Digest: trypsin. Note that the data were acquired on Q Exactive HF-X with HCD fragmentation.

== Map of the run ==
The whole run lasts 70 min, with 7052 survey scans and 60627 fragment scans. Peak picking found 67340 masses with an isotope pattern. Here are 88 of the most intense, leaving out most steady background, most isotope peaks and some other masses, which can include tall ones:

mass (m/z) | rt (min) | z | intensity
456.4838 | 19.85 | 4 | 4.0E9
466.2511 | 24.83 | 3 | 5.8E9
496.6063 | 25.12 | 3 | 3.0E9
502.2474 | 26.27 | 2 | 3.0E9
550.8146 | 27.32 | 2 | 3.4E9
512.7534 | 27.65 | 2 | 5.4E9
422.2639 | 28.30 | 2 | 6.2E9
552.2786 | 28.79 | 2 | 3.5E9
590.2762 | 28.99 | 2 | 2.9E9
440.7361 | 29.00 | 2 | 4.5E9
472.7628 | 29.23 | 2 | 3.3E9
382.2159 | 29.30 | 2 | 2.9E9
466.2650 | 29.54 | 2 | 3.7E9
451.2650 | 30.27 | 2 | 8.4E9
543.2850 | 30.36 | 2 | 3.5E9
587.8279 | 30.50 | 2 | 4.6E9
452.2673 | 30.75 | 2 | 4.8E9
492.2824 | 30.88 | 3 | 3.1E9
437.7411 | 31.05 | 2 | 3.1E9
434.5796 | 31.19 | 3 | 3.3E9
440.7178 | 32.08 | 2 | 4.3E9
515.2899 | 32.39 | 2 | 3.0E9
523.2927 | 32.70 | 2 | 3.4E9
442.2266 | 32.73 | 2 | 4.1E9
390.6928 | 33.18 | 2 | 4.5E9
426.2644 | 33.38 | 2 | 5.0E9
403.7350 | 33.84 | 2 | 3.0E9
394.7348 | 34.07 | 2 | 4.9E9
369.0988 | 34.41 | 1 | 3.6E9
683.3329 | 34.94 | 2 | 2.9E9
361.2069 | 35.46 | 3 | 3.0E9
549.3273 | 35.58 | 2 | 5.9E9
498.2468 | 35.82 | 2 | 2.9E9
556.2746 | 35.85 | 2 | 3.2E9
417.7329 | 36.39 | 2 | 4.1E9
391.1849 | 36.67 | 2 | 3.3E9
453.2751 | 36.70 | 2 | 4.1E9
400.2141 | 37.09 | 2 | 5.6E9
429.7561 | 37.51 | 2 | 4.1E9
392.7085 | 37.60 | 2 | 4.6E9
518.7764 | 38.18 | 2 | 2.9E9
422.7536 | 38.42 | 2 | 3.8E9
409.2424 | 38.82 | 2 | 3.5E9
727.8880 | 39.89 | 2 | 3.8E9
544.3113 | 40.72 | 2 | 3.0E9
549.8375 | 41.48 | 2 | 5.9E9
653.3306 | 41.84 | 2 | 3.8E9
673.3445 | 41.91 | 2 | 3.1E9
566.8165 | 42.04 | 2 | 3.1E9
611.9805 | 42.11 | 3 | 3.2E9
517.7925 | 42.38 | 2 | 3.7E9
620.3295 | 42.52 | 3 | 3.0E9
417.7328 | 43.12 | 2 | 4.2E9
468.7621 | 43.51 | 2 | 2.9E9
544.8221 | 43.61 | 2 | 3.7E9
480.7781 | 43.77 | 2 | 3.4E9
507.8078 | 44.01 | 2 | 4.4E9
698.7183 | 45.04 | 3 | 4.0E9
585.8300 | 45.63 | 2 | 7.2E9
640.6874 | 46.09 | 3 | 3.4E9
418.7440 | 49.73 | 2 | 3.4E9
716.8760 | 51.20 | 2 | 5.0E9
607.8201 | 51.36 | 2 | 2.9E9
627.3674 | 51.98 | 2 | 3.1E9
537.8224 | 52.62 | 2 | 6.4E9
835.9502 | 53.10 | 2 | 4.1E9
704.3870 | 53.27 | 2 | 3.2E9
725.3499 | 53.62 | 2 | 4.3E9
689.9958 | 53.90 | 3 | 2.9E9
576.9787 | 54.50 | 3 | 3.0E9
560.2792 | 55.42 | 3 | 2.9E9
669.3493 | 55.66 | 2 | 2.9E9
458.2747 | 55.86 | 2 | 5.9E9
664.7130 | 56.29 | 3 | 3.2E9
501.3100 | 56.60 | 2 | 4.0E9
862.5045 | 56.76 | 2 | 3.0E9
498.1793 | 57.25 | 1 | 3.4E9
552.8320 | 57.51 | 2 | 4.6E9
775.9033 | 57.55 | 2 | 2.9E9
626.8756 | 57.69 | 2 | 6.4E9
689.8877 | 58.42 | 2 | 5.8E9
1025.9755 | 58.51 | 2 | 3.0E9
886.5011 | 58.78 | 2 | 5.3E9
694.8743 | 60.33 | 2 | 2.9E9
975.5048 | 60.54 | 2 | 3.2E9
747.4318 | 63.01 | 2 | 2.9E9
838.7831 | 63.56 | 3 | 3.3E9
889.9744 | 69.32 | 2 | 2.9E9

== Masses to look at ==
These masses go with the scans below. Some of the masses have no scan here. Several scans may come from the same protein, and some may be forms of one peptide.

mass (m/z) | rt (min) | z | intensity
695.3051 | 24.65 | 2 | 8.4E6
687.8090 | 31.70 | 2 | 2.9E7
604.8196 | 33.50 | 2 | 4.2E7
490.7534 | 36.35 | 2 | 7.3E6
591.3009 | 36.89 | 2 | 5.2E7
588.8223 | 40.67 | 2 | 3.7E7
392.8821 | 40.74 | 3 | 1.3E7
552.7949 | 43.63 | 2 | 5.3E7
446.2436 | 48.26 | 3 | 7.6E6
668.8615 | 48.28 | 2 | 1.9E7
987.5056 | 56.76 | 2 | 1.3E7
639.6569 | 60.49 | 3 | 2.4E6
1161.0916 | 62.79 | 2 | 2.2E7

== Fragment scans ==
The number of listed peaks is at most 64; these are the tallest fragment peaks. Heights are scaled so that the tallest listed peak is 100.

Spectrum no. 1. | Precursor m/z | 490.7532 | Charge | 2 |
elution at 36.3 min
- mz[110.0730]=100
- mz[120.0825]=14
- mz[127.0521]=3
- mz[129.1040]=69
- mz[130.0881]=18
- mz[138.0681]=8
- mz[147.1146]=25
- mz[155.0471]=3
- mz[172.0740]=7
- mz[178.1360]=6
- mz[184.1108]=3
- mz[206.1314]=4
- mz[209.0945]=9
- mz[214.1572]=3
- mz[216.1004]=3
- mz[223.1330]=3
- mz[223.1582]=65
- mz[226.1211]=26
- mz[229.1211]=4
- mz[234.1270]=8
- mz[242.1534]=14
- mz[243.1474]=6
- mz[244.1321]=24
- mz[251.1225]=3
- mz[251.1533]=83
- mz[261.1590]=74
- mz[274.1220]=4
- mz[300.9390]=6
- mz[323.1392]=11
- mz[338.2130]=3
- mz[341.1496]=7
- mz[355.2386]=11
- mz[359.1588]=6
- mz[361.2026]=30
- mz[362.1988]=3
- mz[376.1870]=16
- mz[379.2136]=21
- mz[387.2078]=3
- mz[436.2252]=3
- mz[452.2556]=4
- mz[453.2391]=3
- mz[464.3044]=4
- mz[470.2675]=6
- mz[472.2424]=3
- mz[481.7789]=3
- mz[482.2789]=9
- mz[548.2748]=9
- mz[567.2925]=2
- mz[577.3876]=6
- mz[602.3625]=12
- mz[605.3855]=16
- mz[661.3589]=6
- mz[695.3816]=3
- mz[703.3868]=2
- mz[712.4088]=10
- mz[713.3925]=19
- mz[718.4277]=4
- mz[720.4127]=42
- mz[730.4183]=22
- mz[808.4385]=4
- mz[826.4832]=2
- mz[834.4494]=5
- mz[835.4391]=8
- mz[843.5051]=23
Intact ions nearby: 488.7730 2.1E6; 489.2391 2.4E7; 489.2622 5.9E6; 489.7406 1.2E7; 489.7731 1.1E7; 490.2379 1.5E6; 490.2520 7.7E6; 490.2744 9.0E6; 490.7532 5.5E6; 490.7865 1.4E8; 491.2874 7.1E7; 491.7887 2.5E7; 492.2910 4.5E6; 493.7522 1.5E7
Candidates, best first:
1. GNFLNTADK with an M+1 precursor	about even, 45%
2. another sequence or form	about even, 55%
Marked peaks:
- mz[110.0730]=100 [?]
- mz[120.0825]=14 [Imm-F]
- mz[127.0521]=3 [?]
- mz[129.1040]=69 [y1-H2O+]
- mz[130.0881]=18 [y1-NH3+]
- mz[138.0681]=8 [?]
- mz[147.1146]=25 [y1+]
- mz[155.0471]=3 [b2-NH3+]
- mz[172.0740]=7 [b2+]
- mz[178.1360]=6 [?]
- mz[184.1108]=3 [?]
- mz[206.1314]=4 [?]
- mz[209.0945]=9 [?]
- mz[214.1572]=3 [?]
- mz[216.1004]=3 [?]
- mz[223.1330]=3 [?]
- mz[223.1582]=65 [?]
- mz[226.1211]=26 [?]
- mz[229.1211]=4 [?]
- mz[234.1270]=8 [?]
- mz[242.1534]=14 [?]
- mz[243.1474]=6 [?]
- mz[244.1321]=24 [y2-H2O+]
- mz[251.1225]=3 [?]
- mz[251.1533]=83 [?]
- mz[261.1590]=74 [?]
- mz[274.1220]=4 [?]
- mz[300.9390]=6 [?]
- mz[323.1392]=11 [?]
- mz[338.2130]=3 [?]
- mz[341.1496]=7 [?]
- mz[355.2386]=11 [?]
- mz[359.1588]=6 [?]
- mz[361.2026]=30 [?]
- mz[362.1988]=3 [?]
- mz[376.1870]=16 [?]
- mz[379.2136]=21 [?]
- mz[387.2078]=3 [?]
- mz[436.2252]=3 [?]
- mz[452.2556]=4 [?]
- mz[453.2391]=3 [?]
- mz[464.3044]=4 [?]
- mz[470.2675]=6 [?]
- mz[472.2424]=3 [?]
- mz[481.7789]=3 [?]
- mz[482.2789]=9 [?]
- mz[548.2748]=9 [y5+]
- mz[567.2925]=2 [?]
- mz[577.3876]=6 [?]
- mz[602.3625]=12 [?]
- mz[605.3855]=16 [?]
- mz[661.3589]=6 [y6+]
- mz[695.3816]=3 [?]
- mz[703.3868]=2 [?]
- mz[712.4088]=10 [?]
- mz[713.3925]=19 [?]
- mz[718.4277]=4 [?]
- mz[720.4127]=42 [?]
- mz[730.4183]=22 [?]
- mz[808.4385]=4 [?]
- mz[826.4832]=2 [?]
- mz[834.4494]=5 [?]
- mz[835.4391]=8 [?]
- mz[843.5051]=23 [?]

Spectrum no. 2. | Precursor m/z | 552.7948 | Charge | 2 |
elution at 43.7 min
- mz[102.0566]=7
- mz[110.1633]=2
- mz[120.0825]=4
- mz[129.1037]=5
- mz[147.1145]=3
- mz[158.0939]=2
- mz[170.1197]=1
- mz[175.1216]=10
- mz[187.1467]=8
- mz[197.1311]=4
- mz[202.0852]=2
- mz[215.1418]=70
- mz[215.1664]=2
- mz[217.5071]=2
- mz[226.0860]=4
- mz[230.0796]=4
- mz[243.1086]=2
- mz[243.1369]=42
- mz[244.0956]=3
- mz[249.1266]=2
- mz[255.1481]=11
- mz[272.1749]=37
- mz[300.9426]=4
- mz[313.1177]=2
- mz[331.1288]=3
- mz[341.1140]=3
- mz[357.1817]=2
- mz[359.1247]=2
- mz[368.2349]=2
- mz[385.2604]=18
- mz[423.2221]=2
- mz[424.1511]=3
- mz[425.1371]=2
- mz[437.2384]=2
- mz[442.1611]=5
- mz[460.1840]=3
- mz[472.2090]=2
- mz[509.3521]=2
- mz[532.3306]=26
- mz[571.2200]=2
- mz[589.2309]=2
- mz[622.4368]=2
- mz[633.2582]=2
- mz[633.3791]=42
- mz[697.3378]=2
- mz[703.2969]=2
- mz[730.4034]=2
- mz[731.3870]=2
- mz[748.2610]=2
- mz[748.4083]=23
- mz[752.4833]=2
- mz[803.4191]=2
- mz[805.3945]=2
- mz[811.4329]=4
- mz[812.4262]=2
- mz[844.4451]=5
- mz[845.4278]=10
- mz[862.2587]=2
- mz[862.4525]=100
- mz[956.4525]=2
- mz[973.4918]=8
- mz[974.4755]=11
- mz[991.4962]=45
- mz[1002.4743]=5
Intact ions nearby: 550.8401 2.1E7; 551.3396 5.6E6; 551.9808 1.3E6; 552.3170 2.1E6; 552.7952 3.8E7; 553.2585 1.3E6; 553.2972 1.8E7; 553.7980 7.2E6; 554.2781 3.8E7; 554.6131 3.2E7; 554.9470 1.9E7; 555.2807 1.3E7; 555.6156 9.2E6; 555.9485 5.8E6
Candidates, best first:
1. IENDTFLPR	almost certain, 99%
Marked peaks:
- mz[102.0566]=7 [Imm-E]
- mz[110.1633]=2 [?]
- mz[120.0825]=4 [Imm-F]
- mz[129.1037]=5 [?]
- mz[147.1145]=3 [?]
- mz[158.0939]=2 [y1-NH3+]
- mz[170.1197]=1 [?]
- mz[175.1216]=10 [y1+]
- mz[187.1467]=8 [?]
- mz[197.1311]=4 [?]
- mz[202.0852]=2 [int. ND-CO]
- mz[215.1418]=70 [a2+]
- mz[215.1664]=2 [?]
- mz[217.5071]=2 [?]
- mz[226.0860]=4 [int. EN-H2O]
- mz[230.0796]=4 [int. ND]
- mz[243.1086]=2 [?]
- mz[243.1369]=42 [b2+]
- mz[244.0956]=3 [int. EN]
- mz[249.1266]=2 [int. TF]
- mz[255.1481]=11 [y2-NH3+]
- mz[272.1749]=37 [y2+]
- mz[300.9426]=4 [?]
- mz[313.1177]=2 [int. NDT-H2O]
- mz[331.1288]=3 [int. NDT]
- mz[341.1140]=3 [int. END-H2O]
- mz[357.1817]=2 [b3+]
- mz[359.1247]=2 [int. END]
- mz[368.2349]=2 [y3-NH3+]
- mz[385.2604]=18 [y3+]
- mz[423.2221]=2 [?]
- mz[424.1511]=3 [?]
- mz[425.1371]=2 [?]
- mz[437.2384]=2 [?]
- mz[442.1611]=5 [?]
- mz[460.1840]=3 [?]
- mz[472.2090]=2 [b4+]
- mz[509.3521]=2 [?]
- mz[532.3306]=26 [y4+]
- mz[571.2200]=2 [?]
- mz[589.2309]=2 [?]
- mz[622.4368]=2 [?]
- mz[633.2582]=2 [?]
- mz[633.3791]=42 [y5+]
- mz[697.3378]=2 [?]
- mz[703.2969]=2 [b6-NH3+]
- mz[730.4034]=2 [y6-H2O+]
- mz[731.3870]=2 [y6-NH3+]
- mz[748.2610]=2 [?]
- mz[748.4083]=23 [y6+]
- mz[752.4833]=2 [?]
- mz[803.4191]=2 [?]
- mz[805.3945]=2 [?]
- mz[811.4329]=4 [?]
- mz[812.4262]=2 [?]
- mz[844.4451]=5 [y7-H2O+]
- mz[845.4278]=10 [y7-NH3+]
- mz[862.2587]=2 [?]
- mz[862.4525]=100 [y7+]
- mz[956.4525]=2 [?]
- mz[973.4918]=8 [y8-H2O+]
- mz[974.4755]=11 [y8-NH3+]
- mz[991.4962]=45 [y8+]
- mz[1002.4743]=5 [?]

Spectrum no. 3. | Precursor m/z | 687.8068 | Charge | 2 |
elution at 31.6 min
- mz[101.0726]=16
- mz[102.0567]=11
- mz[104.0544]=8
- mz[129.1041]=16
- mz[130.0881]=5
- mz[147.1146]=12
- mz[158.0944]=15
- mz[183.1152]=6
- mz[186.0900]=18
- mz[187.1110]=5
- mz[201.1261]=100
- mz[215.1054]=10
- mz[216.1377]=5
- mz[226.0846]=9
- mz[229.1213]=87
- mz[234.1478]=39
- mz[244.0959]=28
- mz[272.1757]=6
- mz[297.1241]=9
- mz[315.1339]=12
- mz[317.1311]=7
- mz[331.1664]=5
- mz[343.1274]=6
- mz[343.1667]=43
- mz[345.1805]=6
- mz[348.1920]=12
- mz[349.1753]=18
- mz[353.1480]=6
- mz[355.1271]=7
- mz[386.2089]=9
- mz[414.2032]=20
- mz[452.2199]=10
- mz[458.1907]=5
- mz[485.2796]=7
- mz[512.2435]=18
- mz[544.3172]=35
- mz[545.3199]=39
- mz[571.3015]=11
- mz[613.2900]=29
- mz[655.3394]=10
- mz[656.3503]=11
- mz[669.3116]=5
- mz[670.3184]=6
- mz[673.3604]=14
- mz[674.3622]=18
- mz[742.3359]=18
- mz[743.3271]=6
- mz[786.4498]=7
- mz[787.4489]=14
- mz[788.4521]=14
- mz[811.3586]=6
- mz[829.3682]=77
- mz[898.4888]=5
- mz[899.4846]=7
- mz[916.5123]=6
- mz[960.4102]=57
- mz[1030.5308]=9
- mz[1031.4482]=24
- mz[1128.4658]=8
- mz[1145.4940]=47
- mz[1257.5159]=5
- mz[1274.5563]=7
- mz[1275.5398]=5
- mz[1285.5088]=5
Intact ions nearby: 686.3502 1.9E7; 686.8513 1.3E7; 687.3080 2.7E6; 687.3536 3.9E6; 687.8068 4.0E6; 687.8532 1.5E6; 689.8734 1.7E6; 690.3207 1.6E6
Candidates, best first:
1. VENAMSETYDSK with an M+1 precursor	almost certain, 99%
Marked peaks:
- mz[101.0726]=16 [?]
- mz[102.0567]=11 [Imm-E]
- mz[104.0544]=8 [Imm-M]
- mz[129.1041]=16 [y1-H2O+]
- mz[130.0881]=5 [y1-NH3+]
- mz[147.1146]=12 [y1+]
- mz[158.0944]=15 [int. NA-CO]
- mz[183.1152]=6 [?]
- mz[186.0900]=18 [int. NA]
- mz[187.1110]=5 [?]
- mz[201.1261]=100 [a2+]
- mz[215.1054]=10 [?]
- mz[216.1377]=5 [y2-H2O+]
- mz[226.0846]=9 [int. EN-H2O]
- mz[229.1213]=87 [b2+]
- mz[234.1478]=39 [y2+]
- mz[244.0959]=28 [int. EN]
- mz[272.1757]=6 [?]
- mz[297.1241]=9 [int. ENA-H2O]
- mz[315.1339]=12 [int. ENA]
- mz[317.1311]=7 [int. NAM]
- mz[331.1664]=5 [y3-H2O+]
- mz[343.1274]=6 [?]
- mz[343.1667]=43 [b3+]
- mz[345.1805]=6 [?]
- mz[348.1920]=12 [?]
- mz[349.1753]=18 [y3+]
- mz[353.1480]=6 [?]
- mz[355.1271]=7 [?]
- mz[386.2089]=9 [a4+]
- mz[414.2032]=20 [b4+]
- mz[452.2199]=10 [?]
- mz[458.1907]=5 [?]
- mz[485.2796]=7 [?]
- mz[512.2435]=18 [y4+]
- mz[544.3172]=35 [?]
- mz[545.3199]=39 [?]
- mz[571.3015]=11 [?]
- mz[613.2900]=29 [y5+]
- mz[655.3394]=10 [?]
- mz[656.3503]=11 [?]
- mz[669.3116]=5 [?]
- mz[670.3184]=6 [?]
- mz[673.3604]=14 [?]
- mz[674.3622]=18 [?]
- mz[742.3359]=18 [y6+]
- mz[743.3271]=6 [?]
- mz[786.4498]=7 [?]
- mz[787.4489]=14 [?]
- mz[788.4521]=14 [?]
- mz[811.3586]=6 [y7-H2O+]
- mz[829.3682]=77 [y7+]
- mz[898.4888]=5 [?]
- mz[899.4846]=7 [?]
- mz[916.5123]=6 [?]
- mz[960.4102]=57 [y8+]
- mz[1030.5308]=9 [?]
- mz[1031.4482]=24 [y9+]
- mz[1128.4658]=8 [y10-NH3+]
- mz[1145.4940]=47 [y10+]
- mz[1257.5159]=5 [y11-NH3+]
- mz[1274.5563]=7 [?]
- mz[1275.5398]=5 [?]
- mz[1285.5088]=5 [?]

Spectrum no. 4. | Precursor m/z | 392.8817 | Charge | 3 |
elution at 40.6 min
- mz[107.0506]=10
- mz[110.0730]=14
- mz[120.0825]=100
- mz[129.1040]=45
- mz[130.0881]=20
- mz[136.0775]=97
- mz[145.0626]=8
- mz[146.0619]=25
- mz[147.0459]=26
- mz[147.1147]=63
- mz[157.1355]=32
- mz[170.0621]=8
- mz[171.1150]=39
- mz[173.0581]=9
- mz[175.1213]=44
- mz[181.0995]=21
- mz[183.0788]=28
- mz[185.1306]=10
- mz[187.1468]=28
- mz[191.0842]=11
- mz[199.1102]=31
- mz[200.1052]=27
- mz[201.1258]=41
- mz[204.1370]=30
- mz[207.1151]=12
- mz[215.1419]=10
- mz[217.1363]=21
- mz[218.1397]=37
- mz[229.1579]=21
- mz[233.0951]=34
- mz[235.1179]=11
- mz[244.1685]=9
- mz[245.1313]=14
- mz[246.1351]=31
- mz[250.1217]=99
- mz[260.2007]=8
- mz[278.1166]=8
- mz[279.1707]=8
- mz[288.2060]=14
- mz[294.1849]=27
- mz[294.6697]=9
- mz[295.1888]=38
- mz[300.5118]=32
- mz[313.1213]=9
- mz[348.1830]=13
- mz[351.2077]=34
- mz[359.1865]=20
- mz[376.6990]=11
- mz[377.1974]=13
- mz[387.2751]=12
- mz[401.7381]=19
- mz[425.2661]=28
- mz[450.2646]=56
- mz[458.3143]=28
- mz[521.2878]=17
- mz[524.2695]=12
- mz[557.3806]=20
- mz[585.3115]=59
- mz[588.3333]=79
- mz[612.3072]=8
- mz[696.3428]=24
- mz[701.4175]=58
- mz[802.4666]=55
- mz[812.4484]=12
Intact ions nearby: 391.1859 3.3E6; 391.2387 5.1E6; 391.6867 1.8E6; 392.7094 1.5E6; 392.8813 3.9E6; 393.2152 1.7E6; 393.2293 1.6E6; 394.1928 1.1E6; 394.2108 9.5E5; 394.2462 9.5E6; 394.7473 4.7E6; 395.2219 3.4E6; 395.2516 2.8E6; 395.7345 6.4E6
Candidates, best first:
1. NYPTIYHLR	almost certain, 99%
Marked peaks:
- mz[107.0506]=10 [?]
- mz[110.0730]=14 [Imm-H]
- mz[120.0825]=100 [?]
- mz[129.1040]=45 [?]
- mz[130.0881]=20 [?]
- mz[136.0775]=97 [Imm-Y]
- mz[145.0626]=8 [?]
- mz[146.0619]=25 [?]
- mz[147.0459]=26 [?]
- mz[147.1147]=63 [?]
- mz[157.1355]=32 [?]
- mz[170.0621]=8 [?]
- mz[171.1150]=39 [?]
- mz[173.0581]=9 [?]
- mz[175.1213]=44 [y1+]
- mz[181.0995]=21 [?]
- mz[183.0788]=28 [?]
- mz[185.1306]=10 [?]
- mz[187.1468]=28 [?]
- mz[191.0842]=11 [?]
- mz[199.1102]=31 [?]
- mz[200.1052]=27 [?]
- mz[201.1258]=41 [?]
- mz[204.1370]=30 [?]
- mz[207.1151]=12 [?]
- mz[215.1419]=10 [?]
- mz[217.1363]=21 [?]
- mz[218.1397]=37 [?]
- mz[229.1579]=21 [?]
- mz[233.0951]=34 [?]
- mz[235.1179]=11 [?]
- mz[244.1685]=9 [?]
- mz[245.1313]=14 [?]
- mz[246.1351]=31 [?]
- mz[250.1217]=99 [a2+]
- mz[260.2007]=8 [?]
- mz[278.1166]=8 [b2+]
- mz[279.1707]=8 [?]
- mz[288.2060]=14 [y2+]
- mz[294.1849]=27 [?]
- mz[294.6697]=9 [y4++]
- mz[295.1888]=38 [?]
- mz[300.5118]=32 [y7+++]
- mz[313.1213]=9 [?]
- mz[348.1830]=13 [?]
- mz[351.2077]=34 [y5++]
- mz[359.1865]=20 [?]
- mz[376.6990]=11 [?]
- mz[377.1974]=13 [?]
- mz[387.2751]=12 [?]
- mz[401.7381]=19 [y6++]
- mz[425.2661]=28 [y3+]
- mz[450.2646]=56 [y7++]
- mz[458.3143]=28 [?]
- mz[521.2878]=17 [?]
- mz[524.2695]=12 [?]
- mz[557.3806]=20 [?]
- mz[585.3115]=59 [?]
- mz[588.3333]=79 [y4+]
- mz[612.3072]=8 [?]
- mz[696.3428]=24 [?]
- mz[701.4175]=58 [y5+]
- mz[802.4666]=55 [y6+]
- mz[812.4484]=12 [?]

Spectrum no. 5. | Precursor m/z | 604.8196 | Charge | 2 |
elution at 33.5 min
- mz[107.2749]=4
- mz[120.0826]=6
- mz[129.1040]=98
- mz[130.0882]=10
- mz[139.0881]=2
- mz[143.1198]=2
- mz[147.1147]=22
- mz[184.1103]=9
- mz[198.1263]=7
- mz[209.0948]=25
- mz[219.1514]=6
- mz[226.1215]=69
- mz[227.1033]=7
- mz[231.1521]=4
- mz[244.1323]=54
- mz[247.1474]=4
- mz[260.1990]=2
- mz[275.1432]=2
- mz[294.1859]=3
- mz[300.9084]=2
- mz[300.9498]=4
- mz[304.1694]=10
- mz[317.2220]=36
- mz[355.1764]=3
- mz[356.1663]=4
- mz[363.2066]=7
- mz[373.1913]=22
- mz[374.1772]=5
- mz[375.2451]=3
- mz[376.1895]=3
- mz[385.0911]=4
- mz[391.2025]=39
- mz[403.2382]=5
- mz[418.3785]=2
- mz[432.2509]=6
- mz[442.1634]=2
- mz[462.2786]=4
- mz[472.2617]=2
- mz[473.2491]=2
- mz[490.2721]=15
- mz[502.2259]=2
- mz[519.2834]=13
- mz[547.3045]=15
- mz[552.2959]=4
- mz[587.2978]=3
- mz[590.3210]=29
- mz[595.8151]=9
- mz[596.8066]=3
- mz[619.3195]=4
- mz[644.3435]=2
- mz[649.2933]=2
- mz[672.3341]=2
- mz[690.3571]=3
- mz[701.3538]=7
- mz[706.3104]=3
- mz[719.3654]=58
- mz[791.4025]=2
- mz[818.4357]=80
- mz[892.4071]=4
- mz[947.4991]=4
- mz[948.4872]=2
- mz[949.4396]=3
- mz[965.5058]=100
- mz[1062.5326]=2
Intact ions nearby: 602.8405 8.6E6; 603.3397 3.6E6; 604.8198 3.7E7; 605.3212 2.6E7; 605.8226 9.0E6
Candidates, best first:
1. DKFVEASDGIK	almost certain, 99%
Marked peaks:
- mz[107.2749]=4 [?]
- mz[120.0826]=6 [Imm-F]
- mz[129.1040]=98 [y1-H2O+]
- mz[130.0882]=10 [y1-NH3+]
- mz[139.0881]=2 [?]
- mz[143.1198]=2 [?]
- mz[147.1147]=22 [y1+]
- mz[184.1103]=9 [?]
- mz[198.1263]=7 [?]
- mz[209.0948]=25 [?]
- mz[219.1514]=6 [int. FV-CO]
- mz[226.1215]=69 [b2-H2O+]
- mz[227.1033]=7 [b2-NH3+]
- mz[231.1521]=4 [?]
- mz[244.1323]=54 [b2+]
- mz[247.1474]=4 [int. FV]
- mz[260.1990]=2 [y2+]
- mz[275.1432]=2 [?]
- mz[294.1859]=3 [?]
- mz[300.9084]=2 [?]
- mz[300.9498]=4 [?]
- mz[304.1694]=10 [?]
- mz[317.2220]=36 [y3+]
- mz[355.1764]=3 [?]
- mz[356.1663]=4 [?]
- mz[363.2066]=7 [a3+]
- mz[373.1913]=22 [b3-H2O+]
- mz[374.1772]=5 [b3-NH3+]
- mz[375.2451]=3 [int. KFV]
- mz[376.1895]=3 [int. FVE]
- mz[385.0911]=4 [?]
- mz[391.2025]=39 [b3+]
- mz[403.2382]=5 [?]
- mz[418.3785]=2 [?]
- mz[432.2509]=6 [y4+]
- mz[442.1634]=2 [?]
- mz[462.2786]=4 [a4+]
- mz[472.2617]=2 [b4-H2O+]
- mz[473.2491]=2 [b4-NH3+]
- mz[490.2721]=15 [b4+]
- mz[502.2259]=2 [?]
- mz[519.2834]=13 [y5+]
- mz[547.3045]=15 [y10++]
- mz[552.2959]=4 [?]
- mz[587.2978]=3 [?]
- mz[590.3210]=29 [y6+]
- mz[595.8151]=9 [parent-H2O++]
- mz[596.8066]=3 [?]
- mz[619.3195]=4 [b5+]
- mz[644.3435]=2 [?]
- mz[649.2933]=2 [?]
- mz[672.3341]=2 [?]
- mz[690.3571]=3 [b6+]
- mz[701.3538]=7 [y7-H2O+]
- mz[706.3104]=3 [?]
- mz[719.3654]=58 [y7+]
- mz[791.4025]=2 [?]
- mz[818.4357]=80 [y8+]
- mz[892.4071]=4 [?]
- mz[947.4991]=4 [y9-H2O+]
- mz[948.4872]=2 [y9-NH3+]
- mz[949.4396]=3 [b9+]
- mz[965.5058]=100 [y9+]
- mz[1062.5326]=2 [b10+]

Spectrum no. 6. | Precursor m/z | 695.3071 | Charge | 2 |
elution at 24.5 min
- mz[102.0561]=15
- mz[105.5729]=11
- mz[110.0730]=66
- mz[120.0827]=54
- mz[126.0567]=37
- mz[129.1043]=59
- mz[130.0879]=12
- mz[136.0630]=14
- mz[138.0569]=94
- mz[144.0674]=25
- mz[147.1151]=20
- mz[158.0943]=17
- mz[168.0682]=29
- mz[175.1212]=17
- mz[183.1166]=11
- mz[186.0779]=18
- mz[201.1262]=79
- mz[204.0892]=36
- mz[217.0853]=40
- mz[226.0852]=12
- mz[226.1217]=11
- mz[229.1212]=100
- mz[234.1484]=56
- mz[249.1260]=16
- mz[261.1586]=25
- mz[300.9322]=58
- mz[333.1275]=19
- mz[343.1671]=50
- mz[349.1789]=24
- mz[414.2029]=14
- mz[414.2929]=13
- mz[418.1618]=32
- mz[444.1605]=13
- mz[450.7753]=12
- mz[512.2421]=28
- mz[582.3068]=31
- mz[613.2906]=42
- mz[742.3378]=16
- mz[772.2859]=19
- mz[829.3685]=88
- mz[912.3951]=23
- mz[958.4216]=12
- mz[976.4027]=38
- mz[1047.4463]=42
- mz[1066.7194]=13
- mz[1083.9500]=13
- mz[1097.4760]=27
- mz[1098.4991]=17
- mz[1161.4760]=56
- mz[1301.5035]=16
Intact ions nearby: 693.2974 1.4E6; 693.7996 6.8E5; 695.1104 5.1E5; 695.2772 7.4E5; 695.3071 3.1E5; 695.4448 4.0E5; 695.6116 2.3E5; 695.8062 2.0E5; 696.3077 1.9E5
Candidates, best first:
1. VENAM[+15.9949]SETYDSK	almost certain, 99%
Marked peaks:
- mz[102.0561]=15 [Imm-E]
- mz[105.5729]=11 [?]
- mz[110.0730]=66 [?]
- mz[120.0827]=54 [?]
- mz[126.0567]=37 [?]
- mz[129.1043]=59 [y1-H2O+]
- mz[130.0879]=12 [y1-NH3+]
- mz[136.0630]=14 [?]
- mz[138.0569]=94 [?]
- mz[144.0674]=25 [?]
- mz[147.1151]=20 [y1+]
- mz[158.0943]=17 [?]
- mz[168.0682]=29 [?]
- mz[175.1212]=17 [?]
- mz[183.1166]=11 [?]
- mz[186.0779]=18 [?]
- mz[201.1262]=79 [a2+]
- mz[204.0892]=36 [?]
- mz[217.0853]=40 [int. SE]
- mz[226.0852]=12 [?]
- mz[226.1217]=11 [?]
- mz[229.1212]=100 [b2+]
- mz[234.1484]=56 [y2+]
- mz[249.1260]=16 [?]
- mz[261.1586]=25 [?]
- mz[300.9322]=58 [?]
- mz[333.1275]=19 [int. NAM[+15.9949]]
- mz[343.1671]=50 [b3+]
- mz[349.1789]=24 [y3+]
- mz[414.2029]=14 [b4+]
- mz[414.2929]=13 [?]
- mz[418.1618]=32 [?]
- mz[444.1605]=13 [?]
- mz[450.7753]=12 [?]
- mz[512.2421]=28 [y4+]
- mz[582.3068]=31 [?]
- mz[613.2906]=42 [y5+]
- mz[742.3378]=16 [y6+]
- mz[772.2859]=19 [?]
- mz[829.3685]=88 [y7+]
- mz[912.3951]=23 [?]
- mz[958.4216]=12 [?]
- mz[976.4027]=38 [y8+]
- mz[1047.4463]=42 [y9+]
- mz[1066.7194]=13 [?]
- mz[1083.9500]=13 [?]
- mz[1097.4760]=27 [?]
- mz[1098.4991]=17 [?]
- mz[1161.4760]=56 [y10+]
- mz[1301.5035]=16 [?]

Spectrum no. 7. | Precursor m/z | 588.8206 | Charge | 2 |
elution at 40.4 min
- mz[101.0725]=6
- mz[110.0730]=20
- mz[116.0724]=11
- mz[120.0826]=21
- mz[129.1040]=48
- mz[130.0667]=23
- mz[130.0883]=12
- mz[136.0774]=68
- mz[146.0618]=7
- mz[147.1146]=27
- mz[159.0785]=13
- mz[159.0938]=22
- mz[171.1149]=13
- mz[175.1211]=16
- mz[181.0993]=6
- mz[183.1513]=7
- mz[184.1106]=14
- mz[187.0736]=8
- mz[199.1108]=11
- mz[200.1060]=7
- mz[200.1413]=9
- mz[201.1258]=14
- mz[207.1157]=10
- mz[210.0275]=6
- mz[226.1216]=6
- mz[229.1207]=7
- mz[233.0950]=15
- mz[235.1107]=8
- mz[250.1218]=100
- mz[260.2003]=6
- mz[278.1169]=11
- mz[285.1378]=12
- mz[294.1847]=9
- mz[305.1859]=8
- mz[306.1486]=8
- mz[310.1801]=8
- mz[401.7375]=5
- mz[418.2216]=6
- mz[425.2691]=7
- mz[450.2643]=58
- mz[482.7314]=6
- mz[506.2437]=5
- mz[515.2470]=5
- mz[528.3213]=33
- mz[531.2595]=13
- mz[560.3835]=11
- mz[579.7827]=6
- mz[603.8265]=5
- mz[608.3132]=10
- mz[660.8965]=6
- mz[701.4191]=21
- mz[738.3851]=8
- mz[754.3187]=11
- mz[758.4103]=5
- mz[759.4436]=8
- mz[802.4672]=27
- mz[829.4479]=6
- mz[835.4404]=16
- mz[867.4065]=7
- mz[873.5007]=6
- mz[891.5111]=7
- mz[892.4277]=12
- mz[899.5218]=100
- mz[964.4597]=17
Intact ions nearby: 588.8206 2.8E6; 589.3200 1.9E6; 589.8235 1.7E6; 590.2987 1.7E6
The same neutral mass as scan 4, at another charge and at about the same time. Shared peaks include that scan's b2+, y1+, y3+, y5+, y6+, y6++ and y7++.
Candidates, best first:
1. NYPTIYHLR	almost certain, 98%
Marked peaks:
- mz[101.0725]=6 [?]
- mz[110.0730]=20 [Imm-H]
- mz[116.0724]=11 [?]
- mz[120.0826]=21 [?]
- mz[129.1040]=48 [?]
- mz[130.0667]=23 [?]
- mz[130.0883]=12 [?]
- mz[136.0774]=68 [Imm-Y]
- mz[146.0618]=7 [?]
- mz[147.1146]=27 [?]
- mz[159.0785]=13 [?]
- mz[159.0938]=22 [?]
- mz[171.1149]=13 [int. PT-CO]
- mz[175.1211]=16 [y1+]
- mz[181.0993]=6 [int. PT-H2O]
- mz[183.1513]=7 [?]
- mz[184.1106]=14 [?]
- mz[187.0736]=8 [?]
- mz[199.1108]=11 [int. PT]
- mz[200.1060]=7 [?]
- mz[200.1413]=9 [?]
- mz[201.1258]=14 [?]
- mz[207.1157]=10 [?]
- mz[210.0275]=6 [?]
- mz[226.1216]=6 [?]
- mz[229.1207]=7 [?]
- mz[233.0950]=15 [?]
- mz[235.1107]=8 [?]
- mz[250.1218]=100 [a2+]
- mz[260.2003]=6 [?]
- mz[278.1169]=11 [b2+]
- mz[285.1378]=12 [?]
- mz[294.1847]=9 [?]
- mz[305.1859]=8 [?]
- mz[306.1486]=8 [?]
- mz[310.1801]=8 [?]
- mz[401.7375]=5 [y6++]
- mz[418.2216]=6 [?]
- mz[425.2691]=7 [y3+]
- mz[450.2643]=58 [y7++]
- mz[482.7314]=6 [?]
- mz[506.2437]=5 [?]
- mz[515.2470]=5 [?]
- mz[528.3213]=33 [?]
- mz[531.2595]=13 [?]
- mz[560.3835]=11 [?]
- mz[579.7827]=6 [?]
- mz[603.8265]=5 [?]
- mz[608.3132]=10 [?]
- mz[660.8965]=6 [?]
- mz[701.4191]=21 [y5+]
- mz[738.3851]=8 [?]
- mz[754.3187]=11 [?]
- mz[758.4103]=5 [?]
- mz[759.4436]=8 [?]
- mz[802.4672]=27 [y6+]
- mz[829.4479]=6 [?]
- mz[835.4404]=16 [?]
- mz[867.4065]=7 [?]
- mz[873.5007]=6 [?]
- mz[891.5111]=7 [?]
- mz[892.4277]=12 [?]
- mz[899.5218]=100 [y7+]
- mz[964.4597]=17 [?]

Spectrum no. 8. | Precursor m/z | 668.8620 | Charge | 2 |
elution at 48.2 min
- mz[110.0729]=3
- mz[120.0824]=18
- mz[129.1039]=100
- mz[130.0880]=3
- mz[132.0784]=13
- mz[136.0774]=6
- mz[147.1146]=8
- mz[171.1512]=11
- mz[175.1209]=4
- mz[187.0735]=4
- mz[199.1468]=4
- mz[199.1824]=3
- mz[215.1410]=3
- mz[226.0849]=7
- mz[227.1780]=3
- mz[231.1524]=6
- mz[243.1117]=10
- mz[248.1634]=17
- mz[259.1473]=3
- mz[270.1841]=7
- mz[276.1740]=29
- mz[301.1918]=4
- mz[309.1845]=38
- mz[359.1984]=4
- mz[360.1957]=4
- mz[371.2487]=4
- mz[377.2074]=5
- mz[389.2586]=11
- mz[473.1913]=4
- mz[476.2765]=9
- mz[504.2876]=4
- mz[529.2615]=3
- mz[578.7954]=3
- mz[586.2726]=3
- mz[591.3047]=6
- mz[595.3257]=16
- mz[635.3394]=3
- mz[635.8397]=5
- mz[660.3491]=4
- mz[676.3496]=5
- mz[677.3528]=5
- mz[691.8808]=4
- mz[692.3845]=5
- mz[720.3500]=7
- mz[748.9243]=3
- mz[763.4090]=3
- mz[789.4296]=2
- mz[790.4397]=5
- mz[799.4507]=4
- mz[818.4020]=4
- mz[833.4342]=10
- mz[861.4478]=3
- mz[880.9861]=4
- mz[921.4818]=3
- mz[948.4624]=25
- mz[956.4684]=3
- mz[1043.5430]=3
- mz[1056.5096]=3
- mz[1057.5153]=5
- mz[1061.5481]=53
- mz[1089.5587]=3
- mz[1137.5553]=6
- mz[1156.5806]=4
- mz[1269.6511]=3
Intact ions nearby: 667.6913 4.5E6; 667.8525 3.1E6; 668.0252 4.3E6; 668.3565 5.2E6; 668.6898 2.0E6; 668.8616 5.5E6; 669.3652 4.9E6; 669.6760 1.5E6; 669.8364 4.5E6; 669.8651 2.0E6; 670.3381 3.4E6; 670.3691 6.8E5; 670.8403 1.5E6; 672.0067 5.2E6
Candidates, best first:
1. FKLDLEDVETK	almost certain, 99%
Marked peaks:
- mz[110.0729]=3 [?]
- mz[120.0824]=18 [Imm-F]
- mz[129.1039]=100 [y1-H2O+]
- mz[130.0880]=3 [y1-NH3+]
- mz[132.0784]=13 [?]
- mz[136.0774]=6 [?]
- mz[147.1146]=8 [y1+]
- mz[171.1512]=11 [?]
- mz[175.1209]=4 [?]
- mz[187.0735]=4 [?]
- mz[199.1468]=4 [?]
- mz[199.1824]=3 [?]
- mz[215.1410]=3 [?]
- mz[226.0849]=7 [?]
- mz[227.1780]=3 [?]
- mz[231.1524]=6 [?]
- mz[243.1117]=10 [?]
- mz[248.1634]=17 [y2+]
- mz[259.1473]=3 [b2-NH3+]
- mz[270.1841]=7 [?]
- mz[276.1740]=29 [b2+]
- mz[301.1918]=4 [?]
- mz[309.1845]=38 [?]
- mz[359.1984]=4 [y3-H2O+]
- mz[360.1957]=4 [?]
- mz[371.2487]=4 [b3-H2O+]
- mz[377.2074]=5 [y3+]
- mz[389.2586]=11 [b3+]
- mz[473.1913]=4 [int. DLED]
- mz[476.2765]=9 [y4+]
- mz[504.2876]=4 [b4+]
- mz[529.2615]=3 [?]
- mz[578.7954]=3 [?]
- mz[586.2726]=3 [?]
- mz[591.3047]=6 [y5+]
- mz[595.3257]=16 [y10++]
- mz[635.3394]=3 [?]
- mz[635.8397]=5 [?]
- mz[660.3491]=4 [parent-NH3++]
- mz[676.3496]=5 [?]
- mz[677.3528]=5 [?]
- mz[691.8808]=4 [?]
- mz[692.3845]=5 [?]
- mz[720.3500]=7 [y6+]
- mz[748.9243]=3 [?]
- mz[763.4090]=3 [?]
- mz[789.4296]=2 [?]
- mz[790.4397]=5 [?]
- mz[799.4507]=4 [?]
- mz[818.4020]=4 [?]
- mz[833.4342]=10 [y7+]
- mz[861.4478]=3 [b7+]
- mz[880.9861]=4 [?]
- mz[921.4818]=3 [?]
- mz[948.4624]=25 [y8+]
- mz[956.4684]=3 [?]
- mz[1043.5430]=3 [y9-H2O+]
- mz[1056.5096]=3 [?]
- mz[1057.5153]=5 [?]
- mz[1061.5481]=53 [y9+]
- mz[1089.5587]=3 [b9+]
- mz[1137.5553]=6 [?]
- mz[1156.5806]=4 [?]
- mz[1269.6511]=3 [?]

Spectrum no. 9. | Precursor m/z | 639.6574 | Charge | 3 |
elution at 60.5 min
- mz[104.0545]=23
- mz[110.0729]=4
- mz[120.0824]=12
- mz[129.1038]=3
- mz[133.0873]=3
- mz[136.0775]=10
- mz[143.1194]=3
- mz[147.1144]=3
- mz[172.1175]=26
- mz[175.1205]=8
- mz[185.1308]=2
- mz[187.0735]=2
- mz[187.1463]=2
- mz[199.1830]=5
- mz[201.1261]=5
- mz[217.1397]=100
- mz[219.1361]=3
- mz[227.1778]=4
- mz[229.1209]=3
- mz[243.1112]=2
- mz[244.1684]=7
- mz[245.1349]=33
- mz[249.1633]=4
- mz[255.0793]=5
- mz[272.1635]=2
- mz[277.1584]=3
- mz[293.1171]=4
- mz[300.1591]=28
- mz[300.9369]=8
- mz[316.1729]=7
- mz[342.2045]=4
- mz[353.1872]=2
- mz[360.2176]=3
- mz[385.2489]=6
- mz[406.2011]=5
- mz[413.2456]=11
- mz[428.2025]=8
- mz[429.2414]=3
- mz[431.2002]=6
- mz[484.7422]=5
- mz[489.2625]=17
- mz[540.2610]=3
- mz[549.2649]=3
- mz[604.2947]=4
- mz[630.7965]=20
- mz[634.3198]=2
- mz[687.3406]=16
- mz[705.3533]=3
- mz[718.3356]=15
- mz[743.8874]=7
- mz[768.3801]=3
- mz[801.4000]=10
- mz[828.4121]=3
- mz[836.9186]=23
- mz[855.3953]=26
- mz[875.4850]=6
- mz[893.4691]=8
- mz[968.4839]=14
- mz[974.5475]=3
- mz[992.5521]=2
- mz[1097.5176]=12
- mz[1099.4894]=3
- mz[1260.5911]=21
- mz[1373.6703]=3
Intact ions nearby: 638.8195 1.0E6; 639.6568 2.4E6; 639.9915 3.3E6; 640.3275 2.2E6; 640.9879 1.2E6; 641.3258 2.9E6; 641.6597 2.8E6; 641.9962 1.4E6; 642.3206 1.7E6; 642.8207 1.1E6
Candidates, best first:
1. MLADIIYELHNDAGWR	almost certain, 99%
Marked peaks:
- mz[104.0545]=23 [Imm-M]
- mz[110.0729]=4 [Imm-H]
- mz[120.0824]=12 [?]
- mz[129.1038]=3 [?]
- mz[133.0873]=3 [?]
- mz[136.0775]=10 [Imm-Y]
- mz[143.1194]=3 [?]
- mz[147.1144]=3 [?]
- mz[172.1175]=26 [?]
- mz[175.1205]=8 [y1+]
- mz[185.1308]=2 [int. LA]
- mz[187.0735]=2 [int. AD]
- mz[187.1463]=2 [?]
- mz[199.1830]=5 [int. II-CO]
- mz[201.1261]=5 [int. DI-CO]
- mz[217.1397]=100 [a2+]
- mz[219.1361]=3 [?]
- mz[227.1778]=4 [int. II]
- mz[229.1209]=3 [int. DI]
- mz[243.1112]=2 [?]
- mz[244.1684]=7 [?]
- mz[245.1349]=33 [b2+]
- mz[249.1633]=4 [int. IY-CO]
- mz[255.0793]=5 [?]
- mz[272.1635]=2 [?]
- mz[277.1584]=3 [int. IY]
- mz[293.1171]=4 [int. YE]
- mz[300.1591]=28 [int. LAD]
- mz[300.9369]=8 [?]
- mz[316.1729]=7 [b3+]
- mz[342.2045]=4 [int. DII]
- mz[353.1872]=2 [?]
- mz[360.2176]=3 [?]
- mz[385.2489]=6 [?]
- mz[406.2011]=5 [int. IYE]
- mz[413.2456]=11 [int. LADI]
- mz[428.2025]=8 [y7++]
- mz[429.2414]=3 [?]
- mz[431.2002]=6 [b4+]
- mz[484.7422]=5 [y8++]
- mz[489.2625]=17 [y4+]
- mz[540.2610]=3 [y9-H2O++]
- mz[549.2649]=3 [y9++]
- mz[604.2947]=4 [y5+]
- mz[630.7965]=20 [y10++]
- mz[634.3198]=2 [?]
- mz[687.3406]=16 [y11++]
- mz[705.3533]=3 [?]
- mz[718.3356]=15 [y6+]
- mz[743.8874]=7 [y12++]
- mz[768.3801]=3 [?]
- mz[801.4000]=10 [y13++]
- mz[828.4121]=3 [y14-NH3++]
- mz[836.9186]=23 [y14++]
- mz[855.3953]=26 [y7+]
- mz[875.4850]=6 [?]
- mz[893.4691]=8 [y15++]
- mz[968.4839]=14 [y8+]
- mz[974.5475]=3 [?]
- mz[992.5521]=2 [?]
- mz[1097.5176]=12 [y9+]
- mz[1099.4894]=3 [?]
- mz[1260.5911]=21 [y10+]
- mz[1373.6703]=3 [y11+]

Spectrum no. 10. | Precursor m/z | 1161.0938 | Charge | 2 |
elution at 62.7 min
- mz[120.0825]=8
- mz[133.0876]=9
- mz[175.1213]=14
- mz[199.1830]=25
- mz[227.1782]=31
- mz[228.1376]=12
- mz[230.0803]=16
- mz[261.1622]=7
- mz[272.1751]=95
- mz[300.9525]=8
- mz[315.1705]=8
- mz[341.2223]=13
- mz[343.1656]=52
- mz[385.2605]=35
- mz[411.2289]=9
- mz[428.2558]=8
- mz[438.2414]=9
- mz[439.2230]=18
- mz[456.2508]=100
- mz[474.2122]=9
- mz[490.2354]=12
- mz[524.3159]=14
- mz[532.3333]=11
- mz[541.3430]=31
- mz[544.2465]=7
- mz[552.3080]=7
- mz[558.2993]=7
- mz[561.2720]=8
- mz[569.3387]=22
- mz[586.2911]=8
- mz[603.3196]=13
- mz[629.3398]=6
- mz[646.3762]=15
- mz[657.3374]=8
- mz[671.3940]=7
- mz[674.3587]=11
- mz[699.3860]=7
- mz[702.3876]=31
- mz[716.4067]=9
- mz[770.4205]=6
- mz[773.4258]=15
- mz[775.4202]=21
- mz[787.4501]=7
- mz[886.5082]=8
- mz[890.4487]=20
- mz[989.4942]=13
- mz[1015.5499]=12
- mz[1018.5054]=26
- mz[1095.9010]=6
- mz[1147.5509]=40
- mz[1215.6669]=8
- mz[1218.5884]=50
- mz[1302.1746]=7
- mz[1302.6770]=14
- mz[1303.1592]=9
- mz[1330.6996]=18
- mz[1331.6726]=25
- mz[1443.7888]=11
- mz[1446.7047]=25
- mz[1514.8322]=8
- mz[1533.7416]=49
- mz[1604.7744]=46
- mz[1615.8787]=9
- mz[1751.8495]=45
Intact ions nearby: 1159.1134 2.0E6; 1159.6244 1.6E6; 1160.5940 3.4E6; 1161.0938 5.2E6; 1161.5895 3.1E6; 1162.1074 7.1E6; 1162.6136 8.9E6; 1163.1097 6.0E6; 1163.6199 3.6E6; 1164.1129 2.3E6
Candidates, best first:
1. LLNDIFASDLAEQDENFLPR with an M+1 precursor	almost certain, 99%
Marked peaks:
- mz[120.0825]=8 [Imm-F]
- mz[133.0876]=9 [?]
- mz[175.1213]=14 [y1+]
- mz[199.1830]=25 [a2+]
- mz[227.1782]=31 [b2+]
- mz[228.1376]=12 [int. LN]
- mz[230.0803]=16 [int. ND]
- mz[261.1622]=7 [int. IF]
- mz[272.1751]=95 [y2+]
- mz[300.9525]=8 [?]
- mz[315.1705]=8 [?]
- mz[341.2223]=13 [b3+]
- mz[343.1656]=52 [int. LND]
- mz[385.2605]=35 [y3+]
- mz[411.2289]=9 [?]
- mz[428.2558]=8 [a4+]
- mz[438.2414]=9 [b4-H2O+]
- mz[439.2230]=18 [b4-NH3+]
- mz[456.2508]=100 [b4+]
- mz[474.2122]=9 [?]
- mz[490.2354]=12 [int. NDIF]
- mz[524.3159]=14 [?]
- mz[532.3333]=11 [y4+]
- mz[541.3430]=31 [a5+]
- mz[544.2465]=7 [?]
- mz[552.3080]=7 [b5-NH3+]
- mz[558.2993]=7 [?]
- mz[561.2720]=8 [?]
- mz[569.3387]=22 [b5+]
- mz[586.2911]=8 [?]
- mz[603.3196]=13 [?]
- mz[629.3398]=6 [?]
- mz[646.3762]=15 [y5+]
- mz[657.3374]=8 [y11-H2O++]
- mz[671.3940]=7 [?]
- mz[674.3587]=11 [?]
- mz[699.3860]=7 [b6-NH3+]
- mz[702.3876]=31 [?]
- mz[716.4067]=9 [b6+]
- mz[770.4205]=6 [b7-NH3+]
- mz[773.4258]=15 [?]
- mz[775.4202]=21 [y6+]
- mz[787.4501]=7 [b7+]
- mz[886.5082]=8 [?]
- mz[890.4487]=20 [y7+]
- mz[989.4942]=13 [?]
- mz[1015.5499]=12 [?]
- mz[1018.5054]=26 [y8+]
- mz[1095.9010]=6 [?]
- mz[1147.5509]=40 [y9+]
- mz[1215.6669]=8 [?]
- mz[1218.5884]=50 [y10+]
- mz[1302.1746]=7 [?]
- mz[1302.6770]=14 [b12+]
- mz[1303.1592]=9 [?]
- mz[1330.6996]=18 [?]
- mz[1331.6726]=25 [y11+]
- mz[1443.7888]=11 [?]
- mz[1446.7047]=25 [y12+]
- mz[1514.8322]=8 [?]
- mz[1533.7416]=49 [y13+]
- mz[1604.7744]=46 [y14+]
- mz[1615.8787]=9 [?]
- mz[1751.8495]=45 [y15+]

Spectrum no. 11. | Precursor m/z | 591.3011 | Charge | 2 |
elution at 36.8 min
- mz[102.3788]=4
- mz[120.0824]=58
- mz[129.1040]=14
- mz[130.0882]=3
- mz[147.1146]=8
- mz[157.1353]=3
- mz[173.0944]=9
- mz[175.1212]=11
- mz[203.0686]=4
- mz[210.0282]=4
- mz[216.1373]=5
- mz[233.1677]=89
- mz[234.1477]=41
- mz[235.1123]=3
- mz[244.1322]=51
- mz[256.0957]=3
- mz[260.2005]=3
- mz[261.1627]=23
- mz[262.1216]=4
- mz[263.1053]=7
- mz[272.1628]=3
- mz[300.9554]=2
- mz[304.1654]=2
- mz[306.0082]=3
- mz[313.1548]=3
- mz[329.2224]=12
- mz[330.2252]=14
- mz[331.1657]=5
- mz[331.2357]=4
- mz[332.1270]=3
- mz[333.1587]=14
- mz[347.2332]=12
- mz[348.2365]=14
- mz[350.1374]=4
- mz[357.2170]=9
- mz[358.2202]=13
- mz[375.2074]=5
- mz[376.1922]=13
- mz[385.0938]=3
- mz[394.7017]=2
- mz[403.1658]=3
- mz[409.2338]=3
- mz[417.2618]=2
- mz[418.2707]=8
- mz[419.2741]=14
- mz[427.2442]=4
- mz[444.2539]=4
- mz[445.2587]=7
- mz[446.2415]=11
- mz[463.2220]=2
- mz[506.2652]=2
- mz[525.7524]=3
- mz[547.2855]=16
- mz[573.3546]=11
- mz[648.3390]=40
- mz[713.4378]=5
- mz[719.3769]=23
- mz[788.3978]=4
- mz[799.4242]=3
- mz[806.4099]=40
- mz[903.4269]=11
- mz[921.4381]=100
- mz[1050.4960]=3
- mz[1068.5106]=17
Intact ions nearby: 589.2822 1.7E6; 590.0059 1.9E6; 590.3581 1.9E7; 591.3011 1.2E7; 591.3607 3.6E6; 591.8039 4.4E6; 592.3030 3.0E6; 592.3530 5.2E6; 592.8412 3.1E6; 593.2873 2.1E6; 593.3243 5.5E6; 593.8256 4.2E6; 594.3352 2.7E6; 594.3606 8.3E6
Candidates, best first:
1. LFDSATTAAER	almost certain, 99%
Marked peaks:
- mz[102.3788]=4 [?]
- mz[120.0824]=58 [Imm-F]
- mz[129.1040]=14 [?]
- mz[130.0882]=3 [?]
- mz[147.1146]=8 [?]
- mz[157.1353]=3 [?]
- mz[173.0944]=9 [int. AT]
- mz[175.1212]=11 [y1+]
- mz[203.0686]=4 [int. DS]
- mz[210.0282]=4 [?]
- mz[216.1373]=5 [?]
- mz[233.1677]=89 [a2+]
- mz[234.1477]=41 [?]
- mz[235.1123]=3 [int. FD-CO]
- mz[244.1322]=51 [int. TAA]
- mz[256.0957]=3 [?]
- mz[260.2005]=3 [?]
- mz[261.1627]=23 [b2+]
- mz[262.1216]=4 [?]
- mz[263.1053]=7 [int. FD]
- mz[272.1628]=3 [?]
- mz[300.9554]=2 [?]
- mz[304.1654]=2 [y2+]
- mz[306.0082]=3 [?]
- mz[313.1548]=3 [?]
- mz[329.2224]=12 [?]
- mz[330.2252]=14 [?]
- mz[331.1657]=5 [?]
- mz[331.2357]=4 [?]
- mz[332.1270]=3 [int. FDS-H2O]
- mz[333.1587]=14 [?]
- mz[347.2332]=12 [?]
- mz[348.2365]=14 [?]
- mz[350.1374]=4 [int. FDS]
- mz[357.2170]=9 [?]
- mz[358.2202]=13 [?]
- mz[375.2074]=5 [y3+]
- mz[376.1922]=13 [b3+]
- mz[385.0938]=3 [?]
- mz[394.7017]=2 [y8-H2O++]
- mz[403.1658]=3 [?]
- mz[409.2338]=3 [?]
- mz[417.2618]=2 [?]
- mz[418.2707]=8 [?]
- mz[419.2741]=14 [?]
- mz[427.2442]=4 [?]
- mz[444.2539]=4 [?]
- mz[445.2587]=7 [?]
- mz[446.2415]=11 [y4+]
- mz[463.2220]=2 [b4+]
- mz[506.2652]=2 [?]
- mz[525.7524]=3 [y10-H2O++]
- mz[547.2855]=16 [y5+]
- mz[573.3546]=11 [?]
- mz[648.3390]=40 [y6+]
- mz[713.4378]=5 [?]
- mz[719.3769]=23 [y7+]
- mz[788.3978]=4 [y8-H2O+]
- mz[799.4242]=3 [?]
- mz[806.4099]=40 [y8+]
- mz[903.4269]=11 [y9-H2O+]
- mz[921.4381]=100 [y9+]
- mz[1050.4960]=3 [y10-H2O+]
- mz[1068.5106]=17 [y10+]

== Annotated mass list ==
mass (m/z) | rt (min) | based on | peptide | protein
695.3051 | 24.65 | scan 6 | VENAM[+15.9949]SETYDSK | cas9
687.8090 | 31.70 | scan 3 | VENAMSETYDSK with an M+1 precursor | cas9
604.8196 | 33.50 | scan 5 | DKFVEASDGIK | a variant or close relative of cas9
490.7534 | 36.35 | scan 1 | GNFLNTADK with an M+1 precursor (only a guess) | cas9, if the peptide is right
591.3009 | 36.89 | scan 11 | LFDSATTAAER | cas9
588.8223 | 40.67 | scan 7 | NYPTIYHLR | cas9
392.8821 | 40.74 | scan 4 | NYPTIYHLR | cas9
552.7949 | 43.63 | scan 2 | IENDTFLPR | a variant or close relative of cas9
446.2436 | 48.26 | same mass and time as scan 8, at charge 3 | FKLDLEDVETK | cas9
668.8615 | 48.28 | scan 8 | FKLDLEDVETK | cas9
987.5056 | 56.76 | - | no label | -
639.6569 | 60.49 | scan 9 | MLADIIYELHNDAGWR | a variant or close relative of cas9
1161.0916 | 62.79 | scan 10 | LLNDIFASDLAEQDENFLPR with an M+1 precursor | cas9

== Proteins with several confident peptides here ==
- Scans 2, 3, 4, 5, 6, 7, 8, 9, 10 and 11: 8 peptides of CRISPR-associated endonuclease Cas9 (cas9, A0A9Q3SXR2) or of its close relatives. Scan 1 may belong here too.